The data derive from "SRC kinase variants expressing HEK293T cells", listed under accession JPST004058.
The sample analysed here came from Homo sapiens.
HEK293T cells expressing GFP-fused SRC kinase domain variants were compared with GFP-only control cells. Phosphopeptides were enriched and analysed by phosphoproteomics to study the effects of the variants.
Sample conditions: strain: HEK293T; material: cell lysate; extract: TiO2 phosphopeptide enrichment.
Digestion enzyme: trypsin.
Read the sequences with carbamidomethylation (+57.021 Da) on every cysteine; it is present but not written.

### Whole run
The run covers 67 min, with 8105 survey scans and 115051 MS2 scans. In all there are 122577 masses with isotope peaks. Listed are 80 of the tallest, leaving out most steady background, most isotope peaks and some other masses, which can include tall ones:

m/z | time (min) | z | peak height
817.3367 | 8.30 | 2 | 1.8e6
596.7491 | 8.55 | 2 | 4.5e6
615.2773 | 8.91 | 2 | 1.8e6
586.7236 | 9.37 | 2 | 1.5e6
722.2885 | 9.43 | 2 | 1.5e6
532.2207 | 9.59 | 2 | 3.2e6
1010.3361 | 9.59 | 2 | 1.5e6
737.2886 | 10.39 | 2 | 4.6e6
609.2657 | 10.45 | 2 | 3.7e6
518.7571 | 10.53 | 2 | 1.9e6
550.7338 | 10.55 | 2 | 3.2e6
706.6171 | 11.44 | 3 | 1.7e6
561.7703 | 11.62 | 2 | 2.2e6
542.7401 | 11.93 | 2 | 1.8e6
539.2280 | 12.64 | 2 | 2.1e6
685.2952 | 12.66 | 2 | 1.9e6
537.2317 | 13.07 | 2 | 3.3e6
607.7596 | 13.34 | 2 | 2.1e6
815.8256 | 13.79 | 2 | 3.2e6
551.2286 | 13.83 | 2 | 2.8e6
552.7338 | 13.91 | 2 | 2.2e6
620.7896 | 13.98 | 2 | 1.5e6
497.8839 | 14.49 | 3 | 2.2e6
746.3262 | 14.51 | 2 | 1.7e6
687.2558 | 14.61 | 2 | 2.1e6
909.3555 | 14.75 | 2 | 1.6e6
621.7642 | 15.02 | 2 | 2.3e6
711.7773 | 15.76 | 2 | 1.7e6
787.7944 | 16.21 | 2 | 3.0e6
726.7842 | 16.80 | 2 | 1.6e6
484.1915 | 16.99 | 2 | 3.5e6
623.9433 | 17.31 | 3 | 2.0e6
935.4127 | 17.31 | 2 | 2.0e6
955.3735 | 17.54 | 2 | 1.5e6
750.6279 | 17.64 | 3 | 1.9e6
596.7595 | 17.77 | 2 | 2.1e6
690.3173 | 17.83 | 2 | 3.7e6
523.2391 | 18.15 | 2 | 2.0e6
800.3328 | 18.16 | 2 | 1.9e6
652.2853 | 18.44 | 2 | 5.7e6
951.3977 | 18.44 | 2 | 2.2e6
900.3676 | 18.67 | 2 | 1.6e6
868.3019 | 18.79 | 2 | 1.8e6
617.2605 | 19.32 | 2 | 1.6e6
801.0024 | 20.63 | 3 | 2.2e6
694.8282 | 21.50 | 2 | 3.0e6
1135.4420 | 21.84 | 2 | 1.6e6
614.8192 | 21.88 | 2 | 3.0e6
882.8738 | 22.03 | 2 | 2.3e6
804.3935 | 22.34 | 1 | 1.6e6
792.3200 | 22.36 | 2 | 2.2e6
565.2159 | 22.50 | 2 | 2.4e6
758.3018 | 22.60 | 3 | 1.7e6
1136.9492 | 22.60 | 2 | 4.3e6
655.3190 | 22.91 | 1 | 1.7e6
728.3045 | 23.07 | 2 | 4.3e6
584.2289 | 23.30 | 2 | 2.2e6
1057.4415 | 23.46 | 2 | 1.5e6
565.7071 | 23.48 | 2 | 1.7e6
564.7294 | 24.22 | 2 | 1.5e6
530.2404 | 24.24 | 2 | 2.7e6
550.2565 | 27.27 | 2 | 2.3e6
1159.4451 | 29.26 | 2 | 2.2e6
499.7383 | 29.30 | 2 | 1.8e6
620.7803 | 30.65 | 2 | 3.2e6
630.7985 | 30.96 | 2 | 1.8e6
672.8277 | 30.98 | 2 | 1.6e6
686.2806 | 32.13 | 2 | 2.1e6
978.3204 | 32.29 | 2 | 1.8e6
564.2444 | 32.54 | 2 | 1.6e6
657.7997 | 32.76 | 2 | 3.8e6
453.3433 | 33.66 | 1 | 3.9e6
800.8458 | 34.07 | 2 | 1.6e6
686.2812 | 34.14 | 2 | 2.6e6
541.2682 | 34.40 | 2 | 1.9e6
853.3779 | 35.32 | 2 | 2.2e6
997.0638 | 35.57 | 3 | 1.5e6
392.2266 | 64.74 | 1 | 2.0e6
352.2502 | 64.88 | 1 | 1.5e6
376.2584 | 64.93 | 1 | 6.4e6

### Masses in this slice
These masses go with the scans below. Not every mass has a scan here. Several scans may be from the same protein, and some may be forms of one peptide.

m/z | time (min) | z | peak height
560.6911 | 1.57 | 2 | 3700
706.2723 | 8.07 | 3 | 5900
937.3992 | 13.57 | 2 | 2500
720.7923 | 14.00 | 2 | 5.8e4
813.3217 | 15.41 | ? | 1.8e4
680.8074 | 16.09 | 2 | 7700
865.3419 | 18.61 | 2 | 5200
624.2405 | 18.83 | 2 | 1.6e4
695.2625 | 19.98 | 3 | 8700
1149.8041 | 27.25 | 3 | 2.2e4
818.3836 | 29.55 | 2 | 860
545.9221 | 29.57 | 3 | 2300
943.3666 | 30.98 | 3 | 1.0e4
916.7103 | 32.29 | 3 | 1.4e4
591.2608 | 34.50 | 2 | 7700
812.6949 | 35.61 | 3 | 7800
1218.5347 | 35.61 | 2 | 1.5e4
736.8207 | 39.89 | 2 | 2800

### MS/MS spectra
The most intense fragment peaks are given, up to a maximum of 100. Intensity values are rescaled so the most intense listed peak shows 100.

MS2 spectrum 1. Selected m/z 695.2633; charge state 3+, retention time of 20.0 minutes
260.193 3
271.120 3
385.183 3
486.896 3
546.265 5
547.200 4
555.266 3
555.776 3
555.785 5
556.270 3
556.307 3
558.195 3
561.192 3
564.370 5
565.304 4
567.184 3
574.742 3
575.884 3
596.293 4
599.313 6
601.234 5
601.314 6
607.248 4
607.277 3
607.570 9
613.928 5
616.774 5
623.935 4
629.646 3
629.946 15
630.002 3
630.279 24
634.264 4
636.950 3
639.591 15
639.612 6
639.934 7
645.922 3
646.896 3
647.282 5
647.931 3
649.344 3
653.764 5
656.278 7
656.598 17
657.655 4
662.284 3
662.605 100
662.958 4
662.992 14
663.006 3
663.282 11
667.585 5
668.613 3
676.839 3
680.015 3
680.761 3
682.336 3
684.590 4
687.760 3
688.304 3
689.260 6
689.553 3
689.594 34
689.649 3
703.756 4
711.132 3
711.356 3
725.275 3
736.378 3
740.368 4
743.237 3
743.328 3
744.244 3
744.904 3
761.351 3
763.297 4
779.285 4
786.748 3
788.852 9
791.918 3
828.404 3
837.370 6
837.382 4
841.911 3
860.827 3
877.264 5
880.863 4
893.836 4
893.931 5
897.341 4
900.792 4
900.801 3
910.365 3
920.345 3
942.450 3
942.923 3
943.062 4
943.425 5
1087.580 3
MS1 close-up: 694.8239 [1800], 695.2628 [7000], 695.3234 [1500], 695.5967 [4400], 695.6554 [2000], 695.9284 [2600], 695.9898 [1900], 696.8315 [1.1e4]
Peptide: S(+79.97)PY(+79.97)GSRS(+79.97)PFEHSVEHK
Certainty: 45%
Other possibilities: S(+79.97)PY(+79.97)GS(+79.97)RSPFEHSVEHK - 45%
Matched peaks (best match): {"y9-H2O++": 546.27, "y9++": 555.27, "b9-H3PO4++": 561.19, "y5": 599.31, "y14+++": 607.25, "y15+++": 639.59, "parent-H3PO4+++": 662.61, "parent-H2O+++": 689.26, "parent-NH3+++": 689.59, "y12-H3PO4++": 711.36, "y6": 736.38, "b11++": 743.24, "b12++": 786.75, "y13++": 788.85, "b7-H3PO4": 877.26, "b14++": 900.80, "y14++": 910.37, "b15-H3PO4++": 920.35}

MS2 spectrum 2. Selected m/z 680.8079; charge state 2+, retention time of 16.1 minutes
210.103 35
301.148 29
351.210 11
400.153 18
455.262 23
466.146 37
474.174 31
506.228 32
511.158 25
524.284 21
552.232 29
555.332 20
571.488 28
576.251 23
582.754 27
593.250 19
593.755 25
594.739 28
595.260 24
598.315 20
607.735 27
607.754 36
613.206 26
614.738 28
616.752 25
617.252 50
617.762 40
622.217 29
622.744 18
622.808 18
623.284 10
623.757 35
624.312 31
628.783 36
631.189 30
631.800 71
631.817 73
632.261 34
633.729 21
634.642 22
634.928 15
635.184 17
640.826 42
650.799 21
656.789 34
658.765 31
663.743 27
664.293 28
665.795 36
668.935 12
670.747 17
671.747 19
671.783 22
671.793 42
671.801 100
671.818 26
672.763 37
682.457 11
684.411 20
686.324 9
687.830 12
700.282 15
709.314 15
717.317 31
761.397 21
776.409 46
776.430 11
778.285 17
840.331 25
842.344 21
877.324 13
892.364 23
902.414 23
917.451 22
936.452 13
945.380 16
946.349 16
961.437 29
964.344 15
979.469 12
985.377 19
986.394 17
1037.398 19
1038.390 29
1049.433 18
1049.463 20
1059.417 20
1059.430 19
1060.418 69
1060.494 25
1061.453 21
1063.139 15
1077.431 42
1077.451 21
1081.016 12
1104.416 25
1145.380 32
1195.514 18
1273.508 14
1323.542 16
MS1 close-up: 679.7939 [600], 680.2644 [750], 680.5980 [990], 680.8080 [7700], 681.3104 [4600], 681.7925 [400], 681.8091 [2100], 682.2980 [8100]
Peptide: GREYGY(+79.97)ASLHK
Certainty: 95%
Matched peaks: {"b8-NH3++": 474.17, "b4": 506.23, "y5": 555.33, "b10++": 607.75, "parent-H3PO4++": 631.82, "parent-H2O++": 671.80, "b7": 877.32, "b8-H2O": 946.35, "b8": 964.34, "b9-H2O": 1059.43, "b9-NH3": 1060.42, "b9": 1077.43}

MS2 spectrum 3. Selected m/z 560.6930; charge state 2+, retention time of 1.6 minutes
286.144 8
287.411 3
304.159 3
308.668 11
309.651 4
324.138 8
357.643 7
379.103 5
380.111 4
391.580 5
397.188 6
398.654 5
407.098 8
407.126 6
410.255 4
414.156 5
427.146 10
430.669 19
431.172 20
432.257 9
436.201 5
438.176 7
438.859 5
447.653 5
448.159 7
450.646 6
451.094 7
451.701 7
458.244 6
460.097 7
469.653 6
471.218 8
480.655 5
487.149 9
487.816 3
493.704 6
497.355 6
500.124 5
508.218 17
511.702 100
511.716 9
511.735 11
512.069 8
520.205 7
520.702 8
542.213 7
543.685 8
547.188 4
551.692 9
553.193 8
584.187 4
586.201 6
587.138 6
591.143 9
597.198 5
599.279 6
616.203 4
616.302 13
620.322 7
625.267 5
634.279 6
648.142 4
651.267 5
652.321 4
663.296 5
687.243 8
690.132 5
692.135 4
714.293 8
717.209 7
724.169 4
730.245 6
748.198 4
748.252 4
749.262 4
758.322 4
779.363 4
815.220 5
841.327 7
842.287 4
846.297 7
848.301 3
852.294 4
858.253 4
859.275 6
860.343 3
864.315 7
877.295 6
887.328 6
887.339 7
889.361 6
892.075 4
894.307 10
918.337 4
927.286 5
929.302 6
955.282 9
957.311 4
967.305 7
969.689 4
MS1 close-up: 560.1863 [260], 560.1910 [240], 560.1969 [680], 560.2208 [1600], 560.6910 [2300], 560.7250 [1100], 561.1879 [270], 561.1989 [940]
Peptide: YY(+79.97)S(+79.97)DREK
Certainty: 60%
Other possibilities: Y(+79.97)YS(+79.97)DREK - 15%; anything else - 25%
Matched peaks (best match): {"y5++": 357.64, "a2": 379.10, "b2": 407.10, "y3": 432.26, "parent-H3PO4++": 511.70, "parent-H2O++": 551.69, "b4-H3PO4": 591.14, "y5-H3PO4": 616.30, "y5": 714.29, "y6": 957.31}

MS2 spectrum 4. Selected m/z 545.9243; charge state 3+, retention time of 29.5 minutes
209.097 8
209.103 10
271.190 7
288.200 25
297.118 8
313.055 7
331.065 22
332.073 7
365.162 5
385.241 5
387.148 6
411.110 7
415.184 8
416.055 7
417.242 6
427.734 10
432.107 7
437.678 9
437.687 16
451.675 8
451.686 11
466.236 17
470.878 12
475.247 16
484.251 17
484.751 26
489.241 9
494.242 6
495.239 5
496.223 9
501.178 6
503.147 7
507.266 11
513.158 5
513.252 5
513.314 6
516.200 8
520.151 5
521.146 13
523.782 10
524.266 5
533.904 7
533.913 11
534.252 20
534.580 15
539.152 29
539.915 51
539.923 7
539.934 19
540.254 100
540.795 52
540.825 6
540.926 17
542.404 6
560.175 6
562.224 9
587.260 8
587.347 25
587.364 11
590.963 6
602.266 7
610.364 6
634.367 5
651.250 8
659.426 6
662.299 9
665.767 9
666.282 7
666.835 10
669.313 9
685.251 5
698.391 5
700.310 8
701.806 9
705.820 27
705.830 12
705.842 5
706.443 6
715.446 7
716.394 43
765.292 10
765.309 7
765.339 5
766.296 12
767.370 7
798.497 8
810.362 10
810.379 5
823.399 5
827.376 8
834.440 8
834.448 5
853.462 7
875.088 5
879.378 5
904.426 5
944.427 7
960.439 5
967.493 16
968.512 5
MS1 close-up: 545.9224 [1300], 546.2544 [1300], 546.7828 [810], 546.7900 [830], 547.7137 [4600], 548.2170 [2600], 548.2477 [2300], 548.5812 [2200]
Peptide: QPSY(+79.97)IGGHEGLELR
Certainty: 95%
Matched peaks: {"y2": 288.20, "internal SY(+79.97)-H2O": 313.06, "internal SY(+79.97)": 331.07, "y3": 417.24, "b8-H2O++": 451.69, "y9-H2O++": 475.25, "y9++": 484.25, "b9-H2O++": 516.20, "b4-NH3": 539.15, "parent-H2O+++": 539.92, "parent-NH3+++": 540.25, "y10++": 540.80, "y5": 587.35, "b5-H2O": 651.25, "y11++": 662.30, "b12-H2O++": 665.77, "b12-NH3++": 666.28, "y6-H2O": 698.39, "y12++": 705.82, "y6": 716.39, "b7-H2O": 765.29, "y7": 853.46, "y9": 967.49}

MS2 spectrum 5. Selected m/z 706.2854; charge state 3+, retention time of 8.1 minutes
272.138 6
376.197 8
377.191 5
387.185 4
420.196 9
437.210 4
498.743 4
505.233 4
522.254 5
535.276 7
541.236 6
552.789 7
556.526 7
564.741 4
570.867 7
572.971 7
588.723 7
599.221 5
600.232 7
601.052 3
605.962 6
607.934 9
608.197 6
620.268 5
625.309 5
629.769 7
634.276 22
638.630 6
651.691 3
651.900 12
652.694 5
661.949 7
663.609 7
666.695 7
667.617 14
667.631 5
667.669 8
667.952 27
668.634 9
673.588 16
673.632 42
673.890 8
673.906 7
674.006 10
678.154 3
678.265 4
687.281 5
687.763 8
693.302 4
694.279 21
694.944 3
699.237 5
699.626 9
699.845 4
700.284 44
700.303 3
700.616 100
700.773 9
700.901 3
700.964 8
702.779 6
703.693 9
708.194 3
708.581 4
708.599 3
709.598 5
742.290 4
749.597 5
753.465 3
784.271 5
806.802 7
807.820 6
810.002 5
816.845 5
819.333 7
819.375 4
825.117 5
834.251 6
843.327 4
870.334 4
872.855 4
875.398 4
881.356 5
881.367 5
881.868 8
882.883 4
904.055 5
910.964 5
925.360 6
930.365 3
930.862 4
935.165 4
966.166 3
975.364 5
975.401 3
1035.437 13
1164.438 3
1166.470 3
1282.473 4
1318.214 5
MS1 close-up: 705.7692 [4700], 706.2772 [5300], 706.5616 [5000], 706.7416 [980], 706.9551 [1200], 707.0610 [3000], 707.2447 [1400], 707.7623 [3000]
Peptide: EKEGS(+79.97)RGEEDTGQEEGGSR
Certainty: 98%
Matched peaks: {"y4": 376.20, "b3": 387.19, "y5": 505.23, "b10++": 599.22, "y6": 634.28, "parent-H3PO4+++": 673.63, "b12++": 678.27, "b13-H3PO4++": 693.30, "parent-H2O+++": 700.28, "parent-NH3+++": 700.62, "b13++": 742.29, "b14++": 806.80, "y16-H3PO4++": 816.85, "y8": 819.38, "y17-H3PO4++": 881.37, "y17-H3PO4++ iso1": 881.87, "y17++": 930.37, "y17++ iso1": 930.86, "y10": 1035.44}

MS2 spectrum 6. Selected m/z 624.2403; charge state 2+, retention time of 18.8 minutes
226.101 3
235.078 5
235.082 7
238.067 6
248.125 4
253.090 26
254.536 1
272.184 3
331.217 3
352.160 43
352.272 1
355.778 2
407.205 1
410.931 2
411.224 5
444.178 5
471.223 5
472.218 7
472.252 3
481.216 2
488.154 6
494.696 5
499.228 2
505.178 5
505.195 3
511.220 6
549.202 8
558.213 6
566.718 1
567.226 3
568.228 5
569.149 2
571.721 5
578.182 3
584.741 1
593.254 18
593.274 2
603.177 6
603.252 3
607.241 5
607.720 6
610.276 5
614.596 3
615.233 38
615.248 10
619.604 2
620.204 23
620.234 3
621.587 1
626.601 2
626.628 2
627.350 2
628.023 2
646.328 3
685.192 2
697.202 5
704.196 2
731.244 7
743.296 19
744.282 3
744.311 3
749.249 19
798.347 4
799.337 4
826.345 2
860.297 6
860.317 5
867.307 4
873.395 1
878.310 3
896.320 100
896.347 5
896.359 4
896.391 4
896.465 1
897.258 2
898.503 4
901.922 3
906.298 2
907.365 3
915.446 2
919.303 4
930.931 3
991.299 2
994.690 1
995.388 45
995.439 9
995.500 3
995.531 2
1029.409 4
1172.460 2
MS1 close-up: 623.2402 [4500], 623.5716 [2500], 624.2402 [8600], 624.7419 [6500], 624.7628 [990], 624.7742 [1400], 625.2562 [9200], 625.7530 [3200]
Peptide: DHVFEDSY(+79.97)R
Certainty: 99%
Matched peaks: {"b2-H2O": 235.08, "b2": 253.09, "b3": 352.16, "b4-H2O": 481.22, "y3-NH3": 488.15, "b4": 499.23, "y3": 505.18, "y8-NH3++": 558.21, "y8++": 566.72, "y4-NH3": 603.18, "parent-H2O++": 615.23, "y4": 620.20, "y5-H2O": 731.24, "b6": 743.30, "y5": 749.25, "y6-H2O": 878.31, "y6": 896.32, "y7": 995.39}

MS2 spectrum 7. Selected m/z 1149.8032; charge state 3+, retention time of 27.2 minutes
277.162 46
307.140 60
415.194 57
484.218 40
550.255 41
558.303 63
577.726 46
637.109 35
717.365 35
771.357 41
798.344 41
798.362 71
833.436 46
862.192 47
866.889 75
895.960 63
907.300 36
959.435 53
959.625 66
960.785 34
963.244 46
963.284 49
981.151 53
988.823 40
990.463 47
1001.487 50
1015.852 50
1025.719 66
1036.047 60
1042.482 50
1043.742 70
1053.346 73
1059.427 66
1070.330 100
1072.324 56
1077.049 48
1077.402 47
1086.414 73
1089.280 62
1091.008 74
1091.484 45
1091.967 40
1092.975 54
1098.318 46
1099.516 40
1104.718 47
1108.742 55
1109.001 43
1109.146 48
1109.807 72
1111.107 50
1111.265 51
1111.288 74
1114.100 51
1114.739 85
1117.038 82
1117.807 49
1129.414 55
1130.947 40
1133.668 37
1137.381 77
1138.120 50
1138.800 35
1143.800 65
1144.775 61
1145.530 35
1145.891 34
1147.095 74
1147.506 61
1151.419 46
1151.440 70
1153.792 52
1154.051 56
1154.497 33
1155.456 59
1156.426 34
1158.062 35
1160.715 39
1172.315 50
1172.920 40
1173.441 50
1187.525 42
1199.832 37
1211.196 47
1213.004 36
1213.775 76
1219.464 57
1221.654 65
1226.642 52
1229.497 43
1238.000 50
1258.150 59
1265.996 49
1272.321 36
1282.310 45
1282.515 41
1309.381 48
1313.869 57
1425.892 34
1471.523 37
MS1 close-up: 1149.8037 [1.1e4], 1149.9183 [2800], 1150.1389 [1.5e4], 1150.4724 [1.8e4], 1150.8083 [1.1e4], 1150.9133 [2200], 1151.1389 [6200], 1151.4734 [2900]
Peptide: REESPMDVDQPSPSAQDTQSIAS(+79.97)DGT(+79.97)PQGEK
Certainty: 15%
Other possibilities: REESPMDVDQPS(+79.97)PSAQDTQSIAS(+79.97)DGTPQGEK - 10%; REESPMDVDQPS(+79.97)PSAQDTQSIASDGT(+79.97)PQGEK - 5%; REESPMDVDQPSPSAQDTQS(+79.97)IAS(+79.97)DGTPQGEK - 5%; anything else - 65%
Matched peaks (best match): {"b3": 415.19, "b4-H2O": 484.22, "y15-H3PO4++": 798.34, "b9": 1059.43, "y21++": 1130.95, "parent-H2O+++": 1143.80}

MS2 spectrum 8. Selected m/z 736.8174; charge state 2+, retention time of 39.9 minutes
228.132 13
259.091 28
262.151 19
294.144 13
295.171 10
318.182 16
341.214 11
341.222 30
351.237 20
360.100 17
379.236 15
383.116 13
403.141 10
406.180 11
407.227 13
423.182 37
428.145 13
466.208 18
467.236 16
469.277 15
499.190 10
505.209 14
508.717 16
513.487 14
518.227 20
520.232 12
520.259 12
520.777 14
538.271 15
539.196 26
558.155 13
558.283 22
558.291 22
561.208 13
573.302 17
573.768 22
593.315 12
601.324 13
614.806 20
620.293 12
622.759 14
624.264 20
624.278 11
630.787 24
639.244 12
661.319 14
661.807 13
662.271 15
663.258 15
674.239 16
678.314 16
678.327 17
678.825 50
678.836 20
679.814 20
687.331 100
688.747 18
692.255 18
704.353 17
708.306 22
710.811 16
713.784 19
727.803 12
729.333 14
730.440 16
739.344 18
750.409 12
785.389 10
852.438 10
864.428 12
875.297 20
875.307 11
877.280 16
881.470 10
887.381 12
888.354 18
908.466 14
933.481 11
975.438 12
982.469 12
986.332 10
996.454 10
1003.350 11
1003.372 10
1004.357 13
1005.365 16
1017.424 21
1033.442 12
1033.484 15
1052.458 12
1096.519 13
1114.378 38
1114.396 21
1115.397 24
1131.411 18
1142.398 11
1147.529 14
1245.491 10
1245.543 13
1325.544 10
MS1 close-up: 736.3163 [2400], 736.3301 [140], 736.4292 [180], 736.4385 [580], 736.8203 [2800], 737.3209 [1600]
Peptide: NLLQQS(+79.97)WEDMK selected as M+1
Certainty: 99%
Matched peaks: {"b2": 228.13, "b3": 341.22, "b4": 469.28, "y9-H3PO4++": 573.77, "y9++": 622.76, "parent-H3PO4++": 687.33, "y5": 708.31, "parent-NH3++": 727.80, "b7-H3PO4": 852.44, "y6": 875.30, "y7-NH3": 986.33, "y7": 1003.35, "y7 iso1": 1004.36, "y8-H3PO4": 1033.44, "b9-H3PO4": 1096.52, "y8-NH3": 1114.40, "y8-NH3 iso1": 1115.40, "y8": 1131.41, "b10": 1325.54}

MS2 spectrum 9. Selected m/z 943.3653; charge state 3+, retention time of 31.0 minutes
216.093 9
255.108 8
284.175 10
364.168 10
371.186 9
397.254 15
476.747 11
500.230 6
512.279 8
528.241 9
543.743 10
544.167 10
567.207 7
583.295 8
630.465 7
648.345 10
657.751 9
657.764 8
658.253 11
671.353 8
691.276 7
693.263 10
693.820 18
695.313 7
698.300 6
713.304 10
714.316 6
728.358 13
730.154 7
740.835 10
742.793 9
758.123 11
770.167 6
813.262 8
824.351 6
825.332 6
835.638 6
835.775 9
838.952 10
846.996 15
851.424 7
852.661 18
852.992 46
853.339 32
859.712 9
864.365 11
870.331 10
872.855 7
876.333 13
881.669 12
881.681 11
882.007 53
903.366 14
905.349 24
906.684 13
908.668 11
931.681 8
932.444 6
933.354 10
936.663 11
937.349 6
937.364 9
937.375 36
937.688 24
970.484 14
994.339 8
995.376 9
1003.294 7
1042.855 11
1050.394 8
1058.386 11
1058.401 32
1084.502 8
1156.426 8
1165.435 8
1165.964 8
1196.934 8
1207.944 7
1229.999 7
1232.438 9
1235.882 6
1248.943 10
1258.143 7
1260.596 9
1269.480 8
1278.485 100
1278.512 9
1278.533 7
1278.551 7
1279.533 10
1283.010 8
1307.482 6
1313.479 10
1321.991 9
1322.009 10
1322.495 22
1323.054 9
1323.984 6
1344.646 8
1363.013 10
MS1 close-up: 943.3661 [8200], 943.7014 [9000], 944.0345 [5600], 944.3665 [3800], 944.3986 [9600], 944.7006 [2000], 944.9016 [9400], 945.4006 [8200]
Peptide: NASPEDVEY(+79.97)Y(+79.97)NCQQELTDDLHK
Certainty: 90%
Matched peaks: {"b3-H2O": 255.11, "y2": 284.18, "y3": 397.25, "y8-H2O++": 476.75, "y4": 512.28, "y11++": 693.82, "b7": 713.30, "y6": 728.36, "internal EY(+79.97)Y(+79.97)N": 730.15, "b8-H2O": 824.35, "b8-NH3": 825.33, "y19+++": 852.66, "y19+++ iso1": 852.99, "y20+++": 881.67, "y21+++": 905.35, "parent-H2O+++": 937.36, "parent-NH3+++": 937.69, "y8": 970.48, "y15++": 1058.39, "y17-H2O++": 1156.43, "y17++": 1165.44, "y19-H2O++": 1269.48, "y19++": 1278.49, "y20-NH3++": 1313.48, "y20++": 1322.01}

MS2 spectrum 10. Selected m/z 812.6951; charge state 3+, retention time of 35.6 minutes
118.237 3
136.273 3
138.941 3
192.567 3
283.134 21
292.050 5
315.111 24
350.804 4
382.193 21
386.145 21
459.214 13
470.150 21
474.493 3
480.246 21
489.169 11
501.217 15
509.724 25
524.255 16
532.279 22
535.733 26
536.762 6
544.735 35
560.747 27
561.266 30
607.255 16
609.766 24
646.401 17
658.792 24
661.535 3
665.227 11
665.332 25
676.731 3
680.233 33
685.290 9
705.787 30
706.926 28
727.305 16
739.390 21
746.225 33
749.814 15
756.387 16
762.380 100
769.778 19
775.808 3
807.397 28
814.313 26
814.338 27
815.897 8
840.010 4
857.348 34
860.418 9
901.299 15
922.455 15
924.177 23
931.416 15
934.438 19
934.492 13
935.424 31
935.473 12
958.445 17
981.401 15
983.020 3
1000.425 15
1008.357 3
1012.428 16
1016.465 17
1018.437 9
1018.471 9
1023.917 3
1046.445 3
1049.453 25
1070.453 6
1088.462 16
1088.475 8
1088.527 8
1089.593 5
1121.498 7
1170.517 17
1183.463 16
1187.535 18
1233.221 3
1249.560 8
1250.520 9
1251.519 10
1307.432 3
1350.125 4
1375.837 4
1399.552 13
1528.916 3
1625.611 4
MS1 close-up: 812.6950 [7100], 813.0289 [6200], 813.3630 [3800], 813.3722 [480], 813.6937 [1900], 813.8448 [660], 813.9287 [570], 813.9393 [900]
Peptide: GATGATTTIY(+79.97)AVEADGDPNAGFEK
Certainty: 85%
Other possibilities: anything else - 15%
Matched peaks: {"b6": 459.21, "y4": 480.25, "y11++": 560.75, "y6": 665.33, "b9-H2O": 756.39, "y7": 762.38, "y9": 934.44, "y10": 1049.45, "b11-H2O": 1070.45, "b11": 1088.46, "b12": 1187.54}

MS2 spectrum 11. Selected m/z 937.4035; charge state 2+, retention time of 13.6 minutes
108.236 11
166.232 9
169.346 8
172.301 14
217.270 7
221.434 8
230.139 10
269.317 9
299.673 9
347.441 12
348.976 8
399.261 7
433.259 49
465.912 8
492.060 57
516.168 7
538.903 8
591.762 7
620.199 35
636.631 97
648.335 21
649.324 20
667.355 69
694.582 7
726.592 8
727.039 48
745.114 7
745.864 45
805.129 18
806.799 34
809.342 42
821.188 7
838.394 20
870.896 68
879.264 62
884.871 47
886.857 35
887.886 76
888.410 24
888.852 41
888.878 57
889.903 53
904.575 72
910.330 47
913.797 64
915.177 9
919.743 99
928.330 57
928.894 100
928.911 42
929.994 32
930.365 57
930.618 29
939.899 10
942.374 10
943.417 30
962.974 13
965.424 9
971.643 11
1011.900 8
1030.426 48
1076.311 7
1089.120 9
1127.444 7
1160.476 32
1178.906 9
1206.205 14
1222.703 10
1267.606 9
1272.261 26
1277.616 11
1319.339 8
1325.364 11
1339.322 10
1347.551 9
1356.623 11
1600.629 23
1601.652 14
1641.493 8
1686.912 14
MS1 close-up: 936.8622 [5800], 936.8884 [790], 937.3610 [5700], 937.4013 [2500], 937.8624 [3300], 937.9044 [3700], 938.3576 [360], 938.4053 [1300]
Peptide: QQQAATSESS(+79.97)QSEASVR
Certainty: 50%
Other possibilities: QQQAATSES(+79.97)SQSEASVR - 30%; anything else - 20%
Matched peaks (best match): {"y6": 648.34, "y15++": 809.34, "parent-H3PO4++": 888.41, "parent-NH3++": 928.89, "y9": 1030.43, "y12": 1347.55, "b15": 1600.63}

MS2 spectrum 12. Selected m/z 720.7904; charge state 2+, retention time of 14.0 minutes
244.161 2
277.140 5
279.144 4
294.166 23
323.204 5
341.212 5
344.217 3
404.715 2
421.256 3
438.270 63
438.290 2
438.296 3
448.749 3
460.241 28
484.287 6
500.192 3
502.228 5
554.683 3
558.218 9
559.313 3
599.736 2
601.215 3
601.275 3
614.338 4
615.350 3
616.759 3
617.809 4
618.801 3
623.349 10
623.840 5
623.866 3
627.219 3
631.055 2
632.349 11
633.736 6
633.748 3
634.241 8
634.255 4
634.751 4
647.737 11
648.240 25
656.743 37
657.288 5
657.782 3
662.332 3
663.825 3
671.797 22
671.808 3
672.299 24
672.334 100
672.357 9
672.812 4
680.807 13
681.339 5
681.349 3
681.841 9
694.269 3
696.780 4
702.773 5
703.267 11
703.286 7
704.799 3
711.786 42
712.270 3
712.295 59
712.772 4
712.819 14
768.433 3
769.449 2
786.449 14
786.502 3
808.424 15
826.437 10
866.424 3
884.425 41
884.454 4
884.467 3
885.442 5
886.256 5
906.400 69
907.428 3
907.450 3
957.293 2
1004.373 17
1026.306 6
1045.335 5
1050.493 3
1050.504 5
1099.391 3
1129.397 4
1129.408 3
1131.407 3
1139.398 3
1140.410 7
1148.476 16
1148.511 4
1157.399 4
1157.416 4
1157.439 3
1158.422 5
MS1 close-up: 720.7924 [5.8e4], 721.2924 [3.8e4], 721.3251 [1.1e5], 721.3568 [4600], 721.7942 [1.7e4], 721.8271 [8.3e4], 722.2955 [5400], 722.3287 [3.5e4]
Against scan 2, this peptide measures about 79.96 Da heavier. Moved by the same mass, divided by the ion's charge: that scan's b7 to 957.29, b9 to 1157.40, b10++ to 647.74.
Peptide: GREY(+79.97)GY(+79.97)ASLHK
Certainty: 90%
Matched peaks: {"y4": 484.29, "b10++": 647.74, "parent-H3PO4++": 671.80, "parent-H3PO4++ iso1": 672.30, "parent-H2O++": 711.79, "parent-NH3++": 712.27, "parent-NH3++ iso1": 712.77, "b6": 886.26, "b7": 957.29, "b8-H2O": 1026.31, "a9": 1129.41, "b9-H2O": 1139.40, "b9": 1157.40}

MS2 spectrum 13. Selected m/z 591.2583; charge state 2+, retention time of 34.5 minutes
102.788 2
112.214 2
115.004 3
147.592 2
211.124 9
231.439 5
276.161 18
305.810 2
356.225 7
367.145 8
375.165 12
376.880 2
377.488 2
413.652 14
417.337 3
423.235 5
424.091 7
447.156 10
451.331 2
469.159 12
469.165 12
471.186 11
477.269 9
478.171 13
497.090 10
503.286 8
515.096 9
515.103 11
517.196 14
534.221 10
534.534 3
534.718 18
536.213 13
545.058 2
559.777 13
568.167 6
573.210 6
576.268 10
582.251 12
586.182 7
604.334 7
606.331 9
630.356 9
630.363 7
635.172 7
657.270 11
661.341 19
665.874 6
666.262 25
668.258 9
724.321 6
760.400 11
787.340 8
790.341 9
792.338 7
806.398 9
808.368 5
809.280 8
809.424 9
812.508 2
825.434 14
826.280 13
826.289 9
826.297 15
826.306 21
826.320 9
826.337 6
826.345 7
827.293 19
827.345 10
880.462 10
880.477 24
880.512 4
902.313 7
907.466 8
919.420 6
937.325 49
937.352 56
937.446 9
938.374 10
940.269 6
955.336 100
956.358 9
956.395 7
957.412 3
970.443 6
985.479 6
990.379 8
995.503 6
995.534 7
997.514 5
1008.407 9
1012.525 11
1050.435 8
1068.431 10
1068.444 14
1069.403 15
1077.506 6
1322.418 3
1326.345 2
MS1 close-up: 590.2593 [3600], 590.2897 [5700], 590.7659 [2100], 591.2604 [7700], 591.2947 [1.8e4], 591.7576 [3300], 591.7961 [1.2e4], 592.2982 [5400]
Peptide: LLECY(+79.97)FTR
Certainty: 99%
Matched peaks: {"b3": 356.23, "y5++": 413.65, "y3": 423.24, "y6-H2O++": 469.17, "y6++": 478.17, "y7++": 534.72, "parent-H2O++": 582.25, "y4": 666.26, "y5-NH3": 809.28, "y5": 826.30, "y6-H2O": 937.33, "y6": 955.34, "y7": 1068.43}

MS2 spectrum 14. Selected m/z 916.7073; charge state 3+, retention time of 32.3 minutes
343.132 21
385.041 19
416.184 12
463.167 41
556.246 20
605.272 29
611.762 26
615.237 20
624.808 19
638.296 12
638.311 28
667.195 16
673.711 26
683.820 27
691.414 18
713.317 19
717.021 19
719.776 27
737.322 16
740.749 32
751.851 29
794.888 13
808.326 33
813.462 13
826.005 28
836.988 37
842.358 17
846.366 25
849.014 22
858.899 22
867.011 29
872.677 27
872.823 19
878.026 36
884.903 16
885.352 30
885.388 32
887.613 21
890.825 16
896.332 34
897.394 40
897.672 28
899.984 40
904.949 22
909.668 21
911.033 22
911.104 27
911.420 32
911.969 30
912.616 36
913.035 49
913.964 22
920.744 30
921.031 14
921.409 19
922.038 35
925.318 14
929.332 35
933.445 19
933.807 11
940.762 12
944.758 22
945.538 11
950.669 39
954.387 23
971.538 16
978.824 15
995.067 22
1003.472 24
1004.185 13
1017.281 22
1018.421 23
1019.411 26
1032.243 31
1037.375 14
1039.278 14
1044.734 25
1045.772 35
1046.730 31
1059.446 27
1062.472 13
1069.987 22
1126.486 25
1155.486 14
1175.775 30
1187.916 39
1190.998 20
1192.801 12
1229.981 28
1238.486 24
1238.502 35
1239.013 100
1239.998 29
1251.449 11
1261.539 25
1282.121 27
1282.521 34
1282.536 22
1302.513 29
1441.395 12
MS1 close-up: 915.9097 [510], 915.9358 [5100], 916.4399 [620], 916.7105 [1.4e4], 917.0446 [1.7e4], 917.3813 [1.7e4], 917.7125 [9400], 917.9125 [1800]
Relative to scan 9, the neutral mass is about 79.97 Da lighter. Recurring here: scan 9's b7. Moved by the same mass, divided by the ion's charge: that scan's y15++ to 1018.42, y19++ to 1238.50, y19+++ to 826.01.
Peptide: NASPEDVEYYNCQQELT(+79.97)DDLHK
Certainty: 90%
Matched peaks: {"b7": 713.32, "y6": 808.33, "y19+++": 826.01, "b8": 842.36, "parent-NH3+++": 911.03, "y7": 921.41, "y15++": 1018.42, "y16-NH3++": 1059.45, "y19-NH3++": 1229.98, "y19++": 1238.50, "y19++ iso1": 1239.01, "b11": 1282.52}

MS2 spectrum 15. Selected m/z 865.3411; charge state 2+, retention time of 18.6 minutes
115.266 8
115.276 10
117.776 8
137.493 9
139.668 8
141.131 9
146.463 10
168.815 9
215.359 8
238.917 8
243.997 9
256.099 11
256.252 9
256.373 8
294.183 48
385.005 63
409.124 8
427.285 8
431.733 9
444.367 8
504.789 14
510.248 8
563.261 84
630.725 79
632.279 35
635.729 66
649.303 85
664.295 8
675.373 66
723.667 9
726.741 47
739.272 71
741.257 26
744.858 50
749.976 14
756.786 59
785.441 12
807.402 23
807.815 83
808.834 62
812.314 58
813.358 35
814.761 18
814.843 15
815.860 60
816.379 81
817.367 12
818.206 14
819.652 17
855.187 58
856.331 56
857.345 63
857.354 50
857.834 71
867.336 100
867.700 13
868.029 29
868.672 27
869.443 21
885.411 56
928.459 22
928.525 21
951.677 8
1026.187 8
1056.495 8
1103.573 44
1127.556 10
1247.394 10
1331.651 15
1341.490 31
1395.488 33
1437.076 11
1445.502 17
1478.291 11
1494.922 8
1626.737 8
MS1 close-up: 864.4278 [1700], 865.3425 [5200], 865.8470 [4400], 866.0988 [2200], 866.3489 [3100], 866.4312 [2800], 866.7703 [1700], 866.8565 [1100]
Peptide: S(+79.97)PAKVS(+79.97)DGGSSSTDFK
Certainty: 80%
Other possibilities: anything else - 20%
Matched peaks: {"y2": 294.18, "y4": 510.25, "b5": 563.26, "b6-H3PO4": 632.28, "parent-H2O++": 856.33, "y9": 885.41}

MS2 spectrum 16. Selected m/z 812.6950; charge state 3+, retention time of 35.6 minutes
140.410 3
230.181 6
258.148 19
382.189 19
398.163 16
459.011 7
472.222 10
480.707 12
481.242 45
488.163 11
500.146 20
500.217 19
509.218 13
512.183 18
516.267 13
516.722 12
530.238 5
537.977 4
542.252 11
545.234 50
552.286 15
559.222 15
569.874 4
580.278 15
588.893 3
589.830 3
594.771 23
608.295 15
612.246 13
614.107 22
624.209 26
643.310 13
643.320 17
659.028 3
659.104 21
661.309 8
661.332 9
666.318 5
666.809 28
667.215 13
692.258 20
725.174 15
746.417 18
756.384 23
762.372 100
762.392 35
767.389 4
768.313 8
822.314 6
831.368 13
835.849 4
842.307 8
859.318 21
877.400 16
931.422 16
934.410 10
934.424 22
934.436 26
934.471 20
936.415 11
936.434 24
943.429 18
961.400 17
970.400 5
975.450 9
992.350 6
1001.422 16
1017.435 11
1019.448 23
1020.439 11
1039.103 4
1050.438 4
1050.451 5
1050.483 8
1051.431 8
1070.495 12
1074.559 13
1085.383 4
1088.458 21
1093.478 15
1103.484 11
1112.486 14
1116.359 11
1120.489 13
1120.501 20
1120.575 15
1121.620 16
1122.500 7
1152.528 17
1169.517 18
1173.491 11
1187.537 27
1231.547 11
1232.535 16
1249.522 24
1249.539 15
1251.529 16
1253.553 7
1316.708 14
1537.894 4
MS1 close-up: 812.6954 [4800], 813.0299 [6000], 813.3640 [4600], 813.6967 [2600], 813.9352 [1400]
The same precursor as scan 10 and at about the same time. Shared peaks include that scan's b11, b12, y7 and y9.
Peptide: GATGATTTIY(+79.97)AVEADGDPNAGFEK
Certainty: 90%
Matched peaks: {"y2-H2O": 258.15, "internal DPNA": 398.16, "y10-NH3++": 516.72, "b7-H2O": 542.25, "b8-H2O": 643.31, "b8": 661.31, "b9-H2O": 756.38, "y7": 762.37, "y8": 877.40, "y9": 934.42, "b10": 1017.44, "b11": 1088.46, "y11-NH3": 1103.48, "y11": 1120.49, "b12-H2O": 1169.52, "b12": 1187.54, "y12-H2O": 1231.55, "y12": 1249.54}

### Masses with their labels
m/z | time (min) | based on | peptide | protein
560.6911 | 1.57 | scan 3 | YY(+79.97)S(+79.97)DREK (uncertain) | CHD1, if the peptide is right
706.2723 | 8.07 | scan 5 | EKEGS(+79.97)RGEEDTGQEEGGSR | HUWE1
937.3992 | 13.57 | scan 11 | QQQAATSESS(+79.97)QSEASVR (only a guess) | HUWE1, if the peptide is right
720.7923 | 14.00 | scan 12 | GREY(+79.97)GY(+79.97)ASLHK | CHD1
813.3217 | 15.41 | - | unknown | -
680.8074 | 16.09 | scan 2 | GREYGY(+79.97)ASLHK | CHD1
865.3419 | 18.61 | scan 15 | S(+79.97)PAKVS(+79.97)DGGSSSTDFK (uncertain) | HUWE1, if the peptide is right
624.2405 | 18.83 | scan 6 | DHVFEDSY(+79.97)R | HUWE1
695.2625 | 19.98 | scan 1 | S(+79.97)PY(+79.97)GSRS(+79.97)PFEHSVEHK (site uncertain) | CHD1
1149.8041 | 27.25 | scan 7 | REESPMDVDQPSPSAQDTQSIAS(+79.97)DGT(+79.97)PQGEK (only a guess) | HUWE1, if the peptide is right
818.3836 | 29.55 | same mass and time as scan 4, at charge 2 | QPSY(+79.97)IGGHEGLELR | CHD1
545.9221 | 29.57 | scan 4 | QPSY(+79.97)IGGHEGLELR | CHD1
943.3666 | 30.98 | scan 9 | NASPEDVEY(+79.97)Y(+79.97)NCQQELTDDLHK | CHD1
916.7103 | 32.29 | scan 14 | NASPEDVEYYNCQQELT(+79.97)DDLHK | CHD1
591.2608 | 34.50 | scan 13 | LLECY(+79.97)FTR | HUWE1
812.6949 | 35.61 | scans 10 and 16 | GATGATTTIY(+79.97)AVEADGDPNAGFEK | CHD1
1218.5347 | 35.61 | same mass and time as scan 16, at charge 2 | GATGATTTIY(+79.97)AVEADGDPNAGFEK | CHD1
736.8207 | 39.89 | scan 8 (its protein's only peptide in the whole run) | NLLQQS(+79.97)WEDMK selected as M+1 | DLG5 (rests on one peptide)

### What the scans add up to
- Scans 1, 2, 4, 9, 10, 12, 14 and 16: 5 peptides of Chromodomain-helicase-DNA-binding protein 1 (CHD1, O14646). These scans cover residues 286-309, 365-386, 469-482, 678-688 and 1683-1698 of its 1710 residues. Scan 3 may belong here too.
- Scans 5, 6 and 13: 3 peptides of E3 ubiquitin-protein ligase HUWE1 (HUWE1, Q7Z6Z7). These scans cover residues 1294-1312, 4024-4032 and 4123-4130 of its 4374 residues. Scans 7, 11 and 15 may belong here too.